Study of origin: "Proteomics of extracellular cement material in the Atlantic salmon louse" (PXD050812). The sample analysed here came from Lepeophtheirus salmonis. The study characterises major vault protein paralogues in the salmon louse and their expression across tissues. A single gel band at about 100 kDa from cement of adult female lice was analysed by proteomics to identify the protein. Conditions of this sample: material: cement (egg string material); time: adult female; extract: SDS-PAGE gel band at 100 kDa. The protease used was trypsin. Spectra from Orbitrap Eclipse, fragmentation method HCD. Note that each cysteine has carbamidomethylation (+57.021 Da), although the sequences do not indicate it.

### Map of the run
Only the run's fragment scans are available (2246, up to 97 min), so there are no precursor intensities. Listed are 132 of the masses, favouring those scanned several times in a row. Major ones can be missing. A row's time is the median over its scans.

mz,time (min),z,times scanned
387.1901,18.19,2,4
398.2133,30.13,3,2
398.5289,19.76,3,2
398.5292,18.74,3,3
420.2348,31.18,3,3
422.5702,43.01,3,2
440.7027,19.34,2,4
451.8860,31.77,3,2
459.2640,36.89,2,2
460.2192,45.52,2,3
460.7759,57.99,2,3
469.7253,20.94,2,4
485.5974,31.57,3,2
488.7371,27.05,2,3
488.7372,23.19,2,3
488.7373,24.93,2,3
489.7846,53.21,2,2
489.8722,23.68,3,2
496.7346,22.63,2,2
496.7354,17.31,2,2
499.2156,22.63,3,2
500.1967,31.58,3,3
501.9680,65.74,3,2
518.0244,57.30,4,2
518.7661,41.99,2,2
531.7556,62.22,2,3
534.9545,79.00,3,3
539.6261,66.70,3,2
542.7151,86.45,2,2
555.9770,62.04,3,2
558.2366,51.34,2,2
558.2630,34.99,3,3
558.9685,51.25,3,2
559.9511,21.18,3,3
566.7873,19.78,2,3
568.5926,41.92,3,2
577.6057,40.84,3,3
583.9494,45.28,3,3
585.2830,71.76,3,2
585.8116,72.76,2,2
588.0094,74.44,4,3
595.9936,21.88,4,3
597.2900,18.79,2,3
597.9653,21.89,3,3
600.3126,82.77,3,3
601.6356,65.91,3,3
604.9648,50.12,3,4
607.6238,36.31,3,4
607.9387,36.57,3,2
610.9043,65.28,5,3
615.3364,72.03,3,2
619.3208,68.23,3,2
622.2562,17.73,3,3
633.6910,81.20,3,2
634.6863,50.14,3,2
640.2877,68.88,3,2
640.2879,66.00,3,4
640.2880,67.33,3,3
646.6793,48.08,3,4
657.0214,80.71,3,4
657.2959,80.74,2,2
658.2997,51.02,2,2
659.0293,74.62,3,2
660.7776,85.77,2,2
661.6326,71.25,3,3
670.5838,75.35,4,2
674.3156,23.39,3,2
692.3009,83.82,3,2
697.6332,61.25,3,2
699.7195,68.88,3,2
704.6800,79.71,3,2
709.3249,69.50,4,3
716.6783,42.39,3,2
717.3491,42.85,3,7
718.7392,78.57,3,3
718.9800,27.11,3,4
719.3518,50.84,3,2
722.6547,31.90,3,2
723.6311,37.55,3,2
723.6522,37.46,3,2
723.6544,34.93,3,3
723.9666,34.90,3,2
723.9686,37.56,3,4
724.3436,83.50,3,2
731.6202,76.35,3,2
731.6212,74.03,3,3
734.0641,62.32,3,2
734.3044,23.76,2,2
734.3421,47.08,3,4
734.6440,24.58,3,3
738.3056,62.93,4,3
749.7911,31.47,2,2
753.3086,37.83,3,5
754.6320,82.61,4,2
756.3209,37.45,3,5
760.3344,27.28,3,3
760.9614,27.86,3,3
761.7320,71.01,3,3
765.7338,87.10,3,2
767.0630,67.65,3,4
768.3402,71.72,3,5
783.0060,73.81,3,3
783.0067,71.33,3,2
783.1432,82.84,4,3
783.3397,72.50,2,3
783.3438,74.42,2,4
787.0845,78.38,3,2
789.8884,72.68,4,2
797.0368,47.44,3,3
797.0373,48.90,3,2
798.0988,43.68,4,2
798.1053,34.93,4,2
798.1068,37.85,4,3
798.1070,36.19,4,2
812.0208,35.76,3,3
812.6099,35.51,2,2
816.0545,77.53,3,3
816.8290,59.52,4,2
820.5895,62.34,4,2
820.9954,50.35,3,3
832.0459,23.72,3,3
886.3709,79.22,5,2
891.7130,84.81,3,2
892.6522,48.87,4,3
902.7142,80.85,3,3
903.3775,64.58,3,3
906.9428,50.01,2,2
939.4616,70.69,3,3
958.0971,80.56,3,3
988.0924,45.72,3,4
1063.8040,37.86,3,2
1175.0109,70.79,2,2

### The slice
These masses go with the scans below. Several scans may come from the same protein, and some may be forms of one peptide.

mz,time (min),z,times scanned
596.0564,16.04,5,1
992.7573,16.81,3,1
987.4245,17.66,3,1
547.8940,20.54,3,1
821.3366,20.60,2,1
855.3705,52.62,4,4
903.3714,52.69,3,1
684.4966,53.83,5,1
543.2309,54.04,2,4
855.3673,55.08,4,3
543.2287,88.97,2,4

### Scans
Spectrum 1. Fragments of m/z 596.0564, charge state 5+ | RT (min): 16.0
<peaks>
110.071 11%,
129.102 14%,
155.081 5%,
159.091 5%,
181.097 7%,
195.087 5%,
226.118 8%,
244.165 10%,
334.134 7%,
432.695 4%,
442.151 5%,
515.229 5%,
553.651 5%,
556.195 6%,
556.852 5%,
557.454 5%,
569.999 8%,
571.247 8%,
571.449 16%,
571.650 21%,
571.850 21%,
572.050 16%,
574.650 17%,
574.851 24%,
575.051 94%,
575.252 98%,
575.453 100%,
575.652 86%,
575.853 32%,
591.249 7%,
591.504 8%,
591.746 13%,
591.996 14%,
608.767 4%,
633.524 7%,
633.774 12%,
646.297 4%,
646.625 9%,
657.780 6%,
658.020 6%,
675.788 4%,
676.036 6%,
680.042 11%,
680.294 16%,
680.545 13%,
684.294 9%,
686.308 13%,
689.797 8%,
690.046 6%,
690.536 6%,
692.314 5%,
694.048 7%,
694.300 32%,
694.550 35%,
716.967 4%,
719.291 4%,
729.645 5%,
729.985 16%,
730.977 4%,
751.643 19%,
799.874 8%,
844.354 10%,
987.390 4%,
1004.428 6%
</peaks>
Candidate: HGSCNKPM(ox)ECNCRPGWTGGQCNKPK - tentative, 55% or something else - tentative, 45%
Source protein: Female cement gland secreted 1 (LSAA_1793, A0A649ZUQ4), if the peptide is right
Labelled peaks:
110.071  imm. H
129.102  y1-H2O
159.091  imm. W
195.087  b2
244.165  y2
334.134  b6-NH3 2+
442.151  b4
556.195  b5
684.294  b6

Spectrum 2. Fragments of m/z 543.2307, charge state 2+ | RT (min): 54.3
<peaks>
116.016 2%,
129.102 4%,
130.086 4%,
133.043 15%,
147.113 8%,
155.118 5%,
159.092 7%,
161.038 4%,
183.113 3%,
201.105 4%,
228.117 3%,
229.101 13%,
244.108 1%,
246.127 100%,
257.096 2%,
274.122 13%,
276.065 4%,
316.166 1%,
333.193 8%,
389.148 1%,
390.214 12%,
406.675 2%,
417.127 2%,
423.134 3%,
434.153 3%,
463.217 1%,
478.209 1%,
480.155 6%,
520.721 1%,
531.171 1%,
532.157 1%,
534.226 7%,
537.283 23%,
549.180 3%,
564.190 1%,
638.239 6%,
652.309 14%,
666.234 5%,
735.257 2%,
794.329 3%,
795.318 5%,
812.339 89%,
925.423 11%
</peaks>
Candidate: CICDFGWK - confident, 99%
Source protein: Female cement gland secreted 1 (LSAA_1793, A0A649ZUQ4)
Labelled peaks:
129.102  y1-H2O
130.086  y1-NH3
133.043  a1
147.113  y1
159.092  imm. W
244.108  GW internal
246.127  a2
274.122  b2
276.065  CD internal
316.166  y2-NH3
333.193  y2
389.148  ICD internal
390.214  y3
406.675  y6 2+
423.134  CDF internal
434.153  b3
463.217  y7 2+
480.155  CDFG internal
531.171  b4-H2O
534.226  prec-H2O 2+
537.283  y4
549.180  b4
652.309  y5
735.257  b6-H2O
794.329  y6-H2O
795.318  y6-NH3
812.339  y6
925.423  y7

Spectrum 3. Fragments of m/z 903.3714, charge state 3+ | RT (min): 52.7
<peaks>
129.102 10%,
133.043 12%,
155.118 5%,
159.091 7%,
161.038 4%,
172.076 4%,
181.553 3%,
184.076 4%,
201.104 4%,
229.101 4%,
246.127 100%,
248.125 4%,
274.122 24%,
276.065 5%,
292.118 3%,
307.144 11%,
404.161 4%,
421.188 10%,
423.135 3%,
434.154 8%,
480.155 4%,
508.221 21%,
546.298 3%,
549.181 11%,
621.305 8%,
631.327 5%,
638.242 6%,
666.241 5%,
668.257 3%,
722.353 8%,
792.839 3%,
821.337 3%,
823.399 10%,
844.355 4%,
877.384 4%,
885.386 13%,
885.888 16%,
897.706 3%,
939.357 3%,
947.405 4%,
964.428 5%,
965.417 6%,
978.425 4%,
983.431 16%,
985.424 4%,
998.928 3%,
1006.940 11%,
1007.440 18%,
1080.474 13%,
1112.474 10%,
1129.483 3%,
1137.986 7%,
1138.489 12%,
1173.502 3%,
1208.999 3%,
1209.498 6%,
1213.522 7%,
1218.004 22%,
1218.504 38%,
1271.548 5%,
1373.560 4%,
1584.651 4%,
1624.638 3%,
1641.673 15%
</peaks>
Relative to scan 2, the neutral mass is about 1622.65 Da heavier. Shared peaks include scan 2's b2, b3 and b4. Shifted by that mass, divided by the ion's charge: scan 2's y6 2+ to 1218.004 (y20 2+ here).
Candidate: CICDFGWKGPNCTECTTLSNCK - confident, 99%
Source protein: Female cement gland secreted 1 (LSAA_1793, A0A649ZUQ4)
Labelled peaks:
129.102  y1-H2O
133.043  a1
159.091  imm. W
246.127  a2
274.122  b2
276.065  CD internal
307.144  y2
404.161  y3-NH3
421.188  y3
423.135  CDF internal
434.154  b3
480.155  CDFG internal
508.221  y4
549.181  b4
621.305  y5
722.353  y6
821.337  y14 2+
823.399  y7
885.386  y15 2+
885.888  y15 2+ iso1
897.706  prec-NH3 3+
939.357  b7
965.417  y8-H2O
978.425  y16 2+
983.431  y8
1006.940  y17 2+
1007.440  y17 2+ iso1
1080.474  y18 2+
1112.474  y9
1129.483  y19-NH3 2+
1137.986  y19 2+
1138.489  y19 2+ iso1
1208.999  y20-H2O 2+
1209.498  y20-NH3 2+
1213.522  y10
1218.004  y20 2+
1218.504  y20 2+ iso1
1373.560  y11
1584.651  y13
1624.638  y14-NH3
1641.673  y14

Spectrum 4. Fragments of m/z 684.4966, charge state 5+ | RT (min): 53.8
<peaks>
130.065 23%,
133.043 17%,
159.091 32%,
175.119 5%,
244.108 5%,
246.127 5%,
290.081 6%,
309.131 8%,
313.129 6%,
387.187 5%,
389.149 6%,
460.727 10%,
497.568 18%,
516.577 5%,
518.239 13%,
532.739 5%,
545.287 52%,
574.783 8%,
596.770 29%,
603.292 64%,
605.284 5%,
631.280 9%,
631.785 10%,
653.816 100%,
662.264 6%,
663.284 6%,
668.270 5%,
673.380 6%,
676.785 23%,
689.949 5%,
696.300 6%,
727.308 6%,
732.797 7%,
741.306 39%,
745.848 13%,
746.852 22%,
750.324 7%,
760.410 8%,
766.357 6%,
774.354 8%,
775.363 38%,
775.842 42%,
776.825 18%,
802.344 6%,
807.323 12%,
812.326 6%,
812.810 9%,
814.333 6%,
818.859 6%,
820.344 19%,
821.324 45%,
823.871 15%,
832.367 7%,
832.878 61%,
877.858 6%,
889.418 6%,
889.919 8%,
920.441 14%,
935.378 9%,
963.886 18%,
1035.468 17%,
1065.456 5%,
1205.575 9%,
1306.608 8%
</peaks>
Candidate: NGHCITHPFQCECIDGWTGLDCSKPICR - confident, 99%
Source protein: Female cement gland secreted 1 (LSAA_1793, A0A649ZUQ4)
Labelled peaks:
133.043  imm. C(cam)
159.091  imm. W
175.119  y1
244.108  GW internal
290.081  CE internal
309.131  b3
387.187  TGLD internal
389.149  CID internal
460.727  y7 2+
518.239  y8 2+
532.739  b9 2+
545.287  y4
574.783  y9 2+
596.770  b10 2+
603.292  y10 2+
653.816  y11 2+
662.264  PFQCE internal
668.270  b11-NH3 2+
673.380  y5
676.785  b11 2+
732.797  b12-NH3 2+
741.306  b12 2+
746.852  y12 2+
760.410  y6
766.357  y13-H2O 2+
775.363  y13 2+
802.344  b7-H2O
812.326  b13-H2O 2+
812.810  b13-NH3 2+
820.344  b7
821.324  b13 2+
823.871  y14-H2O 2+
832.878  y14 2+
877.858  b14 2+
889.418  y15 2+
889.919  y15 2+ iso1
920.441  y7
935.378  b15 2+
963.886  b16 2+
1035.468  y8
1205.575  y10
1306.608  y11

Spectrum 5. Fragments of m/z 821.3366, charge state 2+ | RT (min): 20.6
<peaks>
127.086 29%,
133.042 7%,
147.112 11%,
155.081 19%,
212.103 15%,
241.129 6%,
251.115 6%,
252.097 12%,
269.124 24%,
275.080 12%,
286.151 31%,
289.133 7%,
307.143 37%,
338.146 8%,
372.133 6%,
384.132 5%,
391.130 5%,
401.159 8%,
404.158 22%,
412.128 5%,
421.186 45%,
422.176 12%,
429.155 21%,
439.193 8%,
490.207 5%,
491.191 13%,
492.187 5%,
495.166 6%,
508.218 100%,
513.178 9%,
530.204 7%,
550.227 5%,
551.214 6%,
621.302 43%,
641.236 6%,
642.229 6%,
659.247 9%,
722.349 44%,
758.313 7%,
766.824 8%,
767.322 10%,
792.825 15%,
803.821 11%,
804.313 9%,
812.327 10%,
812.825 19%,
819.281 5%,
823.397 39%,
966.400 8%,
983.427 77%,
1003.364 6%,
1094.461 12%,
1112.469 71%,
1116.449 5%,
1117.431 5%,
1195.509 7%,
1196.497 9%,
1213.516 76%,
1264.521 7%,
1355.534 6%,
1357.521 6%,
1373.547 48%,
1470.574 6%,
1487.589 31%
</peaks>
Against scan 3, the neutral mass is about 1066.43 Da lighter. Recurring here: that scan's y4, y5, y6, y7, y8, y9, y10 and y11.
Candidate: GPNCTECTTLSNCK - confident, 99%
Source protein: Female cement gland secreted 1 (LSAA_1793, A0A649ZUQ4)
Labelled peaks:
127.086  a2
133.042  imm. C(cam)
147.112  y1
155.081  b2
212.103  PN internal
241.129  a3
251.115  b3-H2O
252.097  b3-NH3
269.124  b3
275.080  NC internal
289.133  y2-H2O
307.143  y2
372.133  PNC internal
391.130  CTE internal
401.159  a4
404.158  y3-NH3
412.128  b4-NH3
421.186  y3
429.155  b4
490.207  y4-H2O
491.191  y4-NH3
508.218  y4
513.178  b5-NH3
530.204  b5
621.302  y5
641.236  b6-H2O
659.247  b6
722.349  y6
792.825  y13 2+
812.327  prec-H2O 2+
812.825  prec-NH3 2+
819.281  b7
823.397  y7
966.400  y8-NH3
983.427  y8
1003.364  b9-H2O
1094.461  y9-H2O
1112.469  y9
1116.449  b10-H2O
1117.431  b10-NH3
1195.509  y10-H2O
1196.497  y10-NH3
1213.516  y10
1355.534  y11-H2O
1373.547  y11
1470.574  y12-NH3
1487.589  y12

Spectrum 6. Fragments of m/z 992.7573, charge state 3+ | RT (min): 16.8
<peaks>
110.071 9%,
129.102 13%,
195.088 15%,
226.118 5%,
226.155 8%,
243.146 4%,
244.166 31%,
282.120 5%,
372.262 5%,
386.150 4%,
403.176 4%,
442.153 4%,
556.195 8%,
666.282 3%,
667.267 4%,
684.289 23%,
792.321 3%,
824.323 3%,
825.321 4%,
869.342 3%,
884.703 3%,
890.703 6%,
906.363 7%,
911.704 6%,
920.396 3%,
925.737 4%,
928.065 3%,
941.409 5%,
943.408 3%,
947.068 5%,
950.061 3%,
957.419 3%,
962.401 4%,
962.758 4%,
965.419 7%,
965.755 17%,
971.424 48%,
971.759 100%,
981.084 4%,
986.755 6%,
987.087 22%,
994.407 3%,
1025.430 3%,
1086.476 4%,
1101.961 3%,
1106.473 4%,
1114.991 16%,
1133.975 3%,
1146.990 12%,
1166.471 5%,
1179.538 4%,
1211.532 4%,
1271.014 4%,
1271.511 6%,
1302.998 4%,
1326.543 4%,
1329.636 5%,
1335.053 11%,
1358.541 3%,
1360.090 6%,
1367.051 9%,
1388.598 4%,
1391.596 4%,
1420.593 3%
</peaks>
Candidate: HGSCNKPM(ox)ECNCRPGWTGGQCNKPK - fairly confident, 90%
Source protein: Female cement gland secreted 1 (LSAA_1793, A0A649ZUQ4)
Labelled peaks:
110.071  imm. H
129.102  y1-H2O
195.088  b2
226.155  y2-H2O
244.166  y2
282.120  b3
372.262  y3
403.176  CNK internal
442.153  b4
556.195  b5
666.282  b6-H2O
667.267  b6-NH3
684.289  b6
824.323  b13 2+
928.065  y23 3+
947.068  y24 3+
971.424  prec-CH4SO 3+
971.759  prec-CH4SO 3+ iso1
986.755  prec-H2O 3+
987.087  prec-NH3 3+
994.407  b16 2+
1114.991  y19-CH4SO 2+
1146.990  y19 2+
1302.998  b22 2+
1329.636  y12
1358.541  b23-NH3 2+
1367.051  b23 2+
1391.596  y23 2+

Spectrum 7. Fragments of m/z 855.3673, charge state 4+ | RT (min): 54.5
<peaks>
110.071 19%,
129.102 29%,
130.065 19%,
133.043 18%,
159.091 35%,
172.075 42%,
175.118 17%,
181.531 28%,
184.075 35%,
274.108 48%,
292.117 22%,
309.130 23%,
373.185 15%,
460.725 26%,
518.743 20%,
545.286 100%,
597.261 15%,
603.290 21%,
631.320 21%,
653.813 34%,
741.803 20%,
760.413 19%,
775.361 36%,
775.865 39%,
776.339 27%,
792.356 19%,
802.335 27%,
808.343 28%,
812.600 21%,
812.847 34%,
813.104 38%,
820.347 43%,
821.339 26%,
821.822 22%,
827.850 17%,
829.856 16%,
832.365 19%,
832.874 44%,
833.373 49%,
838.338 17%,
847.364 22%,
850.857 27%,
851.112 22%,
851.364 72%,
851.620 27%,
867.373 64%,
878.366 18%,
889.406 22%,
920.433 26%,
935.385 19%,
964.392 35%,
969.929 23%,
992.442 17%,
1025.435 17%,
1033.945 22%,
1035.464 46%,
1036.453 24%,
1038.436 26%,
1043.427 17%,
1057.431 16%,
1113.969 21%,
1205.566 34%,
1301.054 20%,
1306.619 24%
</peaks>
The same neutral mass as scan 4, at another charge. Shared peaks include scan 4's y8, y10, y10 2+, y11, y11 2+, y13 2+, y14 2+ and y15 2+.
Candidate: NGHCITHPFQCECIDGWTGLDCSKPICR - confident, 99%
Source protein: Female cement gland secreted 1 (LSAA_1793, A0A649ZUQ4)
Labelled peaks:
110.071  imm. H
133.043  imm. C(cam)
159.091  imm. W
175.118  y1
309.130  b3
373.185  PFQ internal
460.725  y7 2+
545.286  y4
603.290  y10 2+
653.813  y11 2+
760.413  y6
775.361  y13 2+
775.865  y13 2+ iso1
792.356  a7
802.335  b7-H2O
812.600  y26 4+
812.847  y26 4+ iso1
813.104  y26 4+ iso2
820.347  b7
832.874  y14 2+
833.373  y14 2+ iso1
850.857  prec-H2O 4+
851.112  prec-NH3 4+
851.364  prec-NH3 4+ iso1
851.620  prec-NH3 4+ iso2
889.406  y15 2+
920.433  y7
935.385  b15 2+
1025.435  y17-NH3 2+
1033.945  y17 2+
1035.464  y8
1113.969  y18 2+
1205.566  y10
1306.619  y11

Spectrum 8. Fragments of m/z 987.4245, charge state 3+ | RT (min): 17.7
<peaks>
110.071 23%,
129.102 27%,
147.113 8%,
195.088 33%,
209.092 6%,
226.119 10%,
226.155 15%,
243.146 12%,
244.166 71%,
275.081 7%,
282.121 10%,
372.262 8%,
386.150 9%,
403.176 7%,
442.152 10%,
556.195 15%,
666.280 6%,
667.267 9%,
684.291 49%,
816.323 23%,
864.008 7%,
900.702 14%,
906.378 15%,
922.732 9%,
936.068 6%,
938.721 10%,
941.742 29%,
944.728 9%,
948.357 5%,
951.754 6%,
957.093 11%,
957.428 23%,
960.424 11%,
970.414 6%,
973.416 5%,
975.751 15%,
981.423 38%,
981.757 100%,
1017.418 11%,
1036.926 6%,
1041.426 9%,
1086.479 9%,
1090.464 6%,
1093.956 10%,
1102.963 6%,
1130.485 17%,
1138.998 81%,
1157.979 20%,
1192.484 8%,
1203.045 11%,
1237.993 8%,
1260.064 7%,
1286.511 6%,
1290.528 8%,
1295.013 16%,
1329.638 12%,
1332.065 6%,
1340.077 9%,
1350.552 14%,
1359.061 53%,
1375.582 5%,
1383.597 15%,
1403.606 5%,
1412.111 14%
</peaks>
Against scan 6, this peptide measures about 16.00 Da lighter. The peaks in common include scan 6's b2, b3, b4, b5, b6, y2, y3 and y12. Moved by the same mass, divided by the ion's charge: that scan's b13 2+ to 816.323, b22 2+ to 1295.013, b23 2+ to 1359.061, y19 2+ to 1138.998, y23 2+ to 1383.597.
Candidate: HGSCNKPMECNCRPGWTGGQCNKPK - confident, 99%
Source protein: Female cement gland secreted 1 (LSAA_1793, A0A649ZUQ4)
Labelled peaks:
110.071  imm. H
129.102  y1-H2O
147.113  y1
195.088  b2
226.155  y2-H2O
243.146  NK internal
244.166  y2
275.081  CN internal
282.121  b3
372.262  y3
403.176  CNK internal
442.152  b4
556.195  b5
666.280  b6-H2O
667.267  b6-NH3
684.291  b6
816.323  b13 2+
922.732  y23 3+
941.742  y24 3+
960.424  y16 2+
981.423  prec-H2O 3+
981.757  prec-NH3 3+
1036.926  b17 2+
1041.426  b9
1090.464  y18 2+
1093.956  b19 2+
1130.485  y19-NH3 2+
1138.998  y19 2+
1157.979  b20 2+
1203.045  y20 2+
1237.993  b21 2+
1260.064  y21 2+
1286.511  b22-NH3 2+
1295.013  b22 2+
1329.638  y12
1340.077  y22 2+
1350.552  b23-NH3 2+
1359.061  b23 2+
1383.597  y23 2+
1403.606  y24-NH3 2+
1412.111  y24 2+

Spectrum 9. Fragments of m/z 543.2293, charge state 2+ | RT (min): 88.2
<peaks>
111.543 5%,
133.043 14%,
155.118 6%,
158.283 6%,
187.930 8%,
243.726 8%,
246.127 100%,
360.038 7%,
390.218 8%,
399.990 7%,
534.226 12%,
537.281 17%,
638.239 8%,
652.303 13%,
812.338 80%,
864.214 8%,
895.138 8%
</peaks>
Same precursor as scan 2, but 34 min later. Shared peaks include that scan's y3, y4, y5 and y6.
Candidate: CICDFGWK - confident, 99%
Source protein: Female cement gland secreted 1 (LSAA_1793, A0A649ZUQ4)
Labelled peaks:
133.043  a1
246.127  a2
390.218  y3
534.226  prec-H2O 2+
537.281  y4
652.303  y5
812.338  y6

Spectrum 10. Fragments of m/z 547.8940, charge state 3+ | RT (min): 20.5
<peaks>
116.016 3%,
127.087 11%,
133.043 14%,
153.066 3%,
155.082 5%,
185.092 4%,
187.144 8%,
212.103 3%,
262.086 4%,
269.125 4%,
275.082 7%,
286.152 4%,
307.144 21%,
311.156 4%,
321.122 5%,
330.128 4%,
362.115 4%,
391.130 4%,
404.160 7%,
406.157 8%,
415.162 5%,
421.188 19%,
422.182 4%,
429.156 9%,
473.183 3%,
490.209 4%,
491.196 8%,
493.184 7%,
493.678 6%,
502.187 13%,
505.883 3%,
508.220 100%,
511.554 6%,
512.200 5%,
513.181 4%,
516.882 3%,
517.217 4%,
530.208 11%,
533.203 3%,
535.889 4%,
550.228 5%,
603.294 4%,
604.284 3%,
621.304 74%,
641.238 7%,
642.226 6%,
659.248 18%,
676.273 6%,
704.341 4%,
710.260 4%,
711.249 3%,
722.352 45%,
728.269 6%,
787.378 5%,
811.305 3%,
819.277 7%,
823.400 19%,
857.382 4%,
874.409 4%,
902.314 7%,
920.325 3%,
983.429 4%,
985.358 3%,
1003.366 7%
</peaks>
Same neutral mass as scan 5, at another charge and at about the same time. Recurring here: that scan's b7, y2, y3, y4, y5, y6, y7 and y8.
Candidate: GPNCTECTTLSNCK - confident, 99%
Source protein: Female cement gland secreted 1 (LSAA_1793, A0A649ZUQ4)
Labelled peaks:
127.087  a2
133.043  imm. C(cam)
155.082  b2
212.103  PN internal
262.086  CT internal
269.125  b3
275.082  NC internal
307.144  y2
311.156  y5 2+
362.115  SNC internal
391.130  CTE internal
404.160  y3-NH3
421.188  y3
429.156  b4
473.183  PNCT internal
490.209  y4-H2O
491.196  y4-NH3
508.220  y4
513.181  b5-NH3
530.208  b5
603.294  y5-H2O
604.284  y5-NH3
621.304  y5
641.238  b6-H2O
642.226  b6-NH3
659.248  b6
704.341  y6-H2O
722.352  y6
819.277  b7
823.400  y7
902.314  b8-H2O
920.325  b8
983.429  y8
1003.366  b9-H2O

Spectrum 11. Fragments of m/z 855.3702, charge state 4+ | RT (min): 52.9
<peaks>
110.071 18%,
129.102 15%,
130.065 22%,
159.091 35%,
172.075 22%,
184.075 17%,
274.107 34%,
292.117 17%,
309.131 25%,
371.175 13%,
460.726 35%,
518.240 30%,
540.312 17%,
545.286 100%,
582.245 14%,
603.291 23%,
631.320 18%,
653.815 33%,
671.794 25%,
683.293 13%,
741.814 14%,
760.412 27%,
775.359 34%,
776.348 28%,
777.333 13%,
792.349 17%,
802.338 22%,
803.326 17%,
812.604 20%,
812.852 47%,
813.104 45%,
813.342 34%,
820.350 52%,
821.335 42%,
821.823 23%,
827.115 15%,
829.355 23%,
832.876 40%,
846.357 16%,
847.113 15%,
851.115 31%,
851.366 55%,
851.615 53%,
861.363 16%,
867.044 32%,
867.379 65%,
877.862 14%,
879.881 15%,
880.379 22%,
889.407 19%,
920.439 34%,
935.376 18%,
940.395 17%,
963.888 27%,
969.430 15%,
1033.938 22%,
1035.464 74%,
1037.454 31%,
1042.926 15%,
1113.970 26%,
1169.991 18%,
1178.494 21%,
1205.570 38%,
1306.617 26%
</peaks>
Same neutral mass as scan 4, at another charge. Shared peaks include that scan's y8, y8 2+, y10, y10 2+, y11, y11 2+, y13 2+ and y14 2+.
Candidate: NGHCITHPFQCECIDGWTGLDCSKPICR - confident, 99%
Source protein: Female cement gland secreted 1 (LSAA_1793, A0A649ZUQ4)
Labelled peaks:
110.071  imm. H
159.091  imm. W
309.131  b3
371.175  PIC internal
460.726  y7 2+
518.240  y8 2+
545.286  y4
582.245  b5
603.291  y10 2+
653.815  y11 2+
683.293  b6
760.412  y6
775.359  y13 2+
802.338  b7-H2O
803.326  b7-NH3
812.604  y26 4+
812.852  y26 4+ iso1
813.104  y26 4+ iso2
820.350  b7
832.876  y14 2+
851.115  prec-NH3 4+
851.366  prec-NH3 4+ iso1
851.615  prec-NH3 4+ iso2
867.044  y21 3+
867.379  y21 3+ iso1
877.862  b14 2+
920.439  y7
935.376  b15 2+
963.888  b16 2+
969.430  y16 2+
1035.464  y8
1037.454  y25 3+
1113.970  y18 2+
1205.570  y10
1306.617  y11

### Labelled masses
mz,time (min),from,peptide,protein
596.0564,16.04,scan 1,HGSCNKPM(ox)ECNCRPGWTGGQCNKPK (uncertain),"Female cement gland secreted 1 (A0A649ZUQ4), if the peptide is right"
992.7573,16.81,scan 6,HGSCNKPM(ox)ECNCRPGWTGGQCNKPK,Female cement gland secreted 1 (A0A649ZUQ4)
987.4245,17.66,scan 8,HGSCNKPMECNCRPGWTGGQCNKPK,Female cement gland secreted 1 (A0A649ZUQ4)
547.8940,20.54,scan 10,GPNCTECTTLSNCK,Female cement gland secreted 1 (A0A649ZUQ4)
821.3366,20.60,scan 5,GPNCTECTTLSNCK,Female cement gland secreted 1 (A0A649ZUQ4)
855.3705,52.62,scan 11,NGHCITHPFQCECIDGWTGLDCSKPICR,Female cement gland secreted 1 (A0A649ZUQ4)
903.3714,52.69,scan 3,CICDFGWKGPNCTECTTLSNCK,Female cement gland secreted 1 (A0A649ZUQ4)
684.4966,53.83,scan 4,NGHCITHPFQCECIDGWTGLDCSKPICR,Female cement gland secreted 1 (A0A649ZUQ4)
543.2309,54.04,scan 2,CICDFGWK,Female cement gland secreted 1 (A0A649ZUQ4)
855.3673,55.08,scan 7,NGHCITHPFQCECIDGWTGLDCSKPICR,Female cement gland secreted 1 (A0A649ZUQ4)
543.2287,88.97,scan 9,CICDFGWK,Female cement gland secreted 1 (A0A649ZUQ4)

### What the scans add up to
- Scans 2, 3, 4, 5, 6, 7, 8, 9, 10 and 11: 5 peptides of Female cement gland secreted 1 (LSAA_1793, A0A649ZUQ4). These scans cover residues 114-138 and 153-202 of its 896 residues. Scan 1 may belong here too.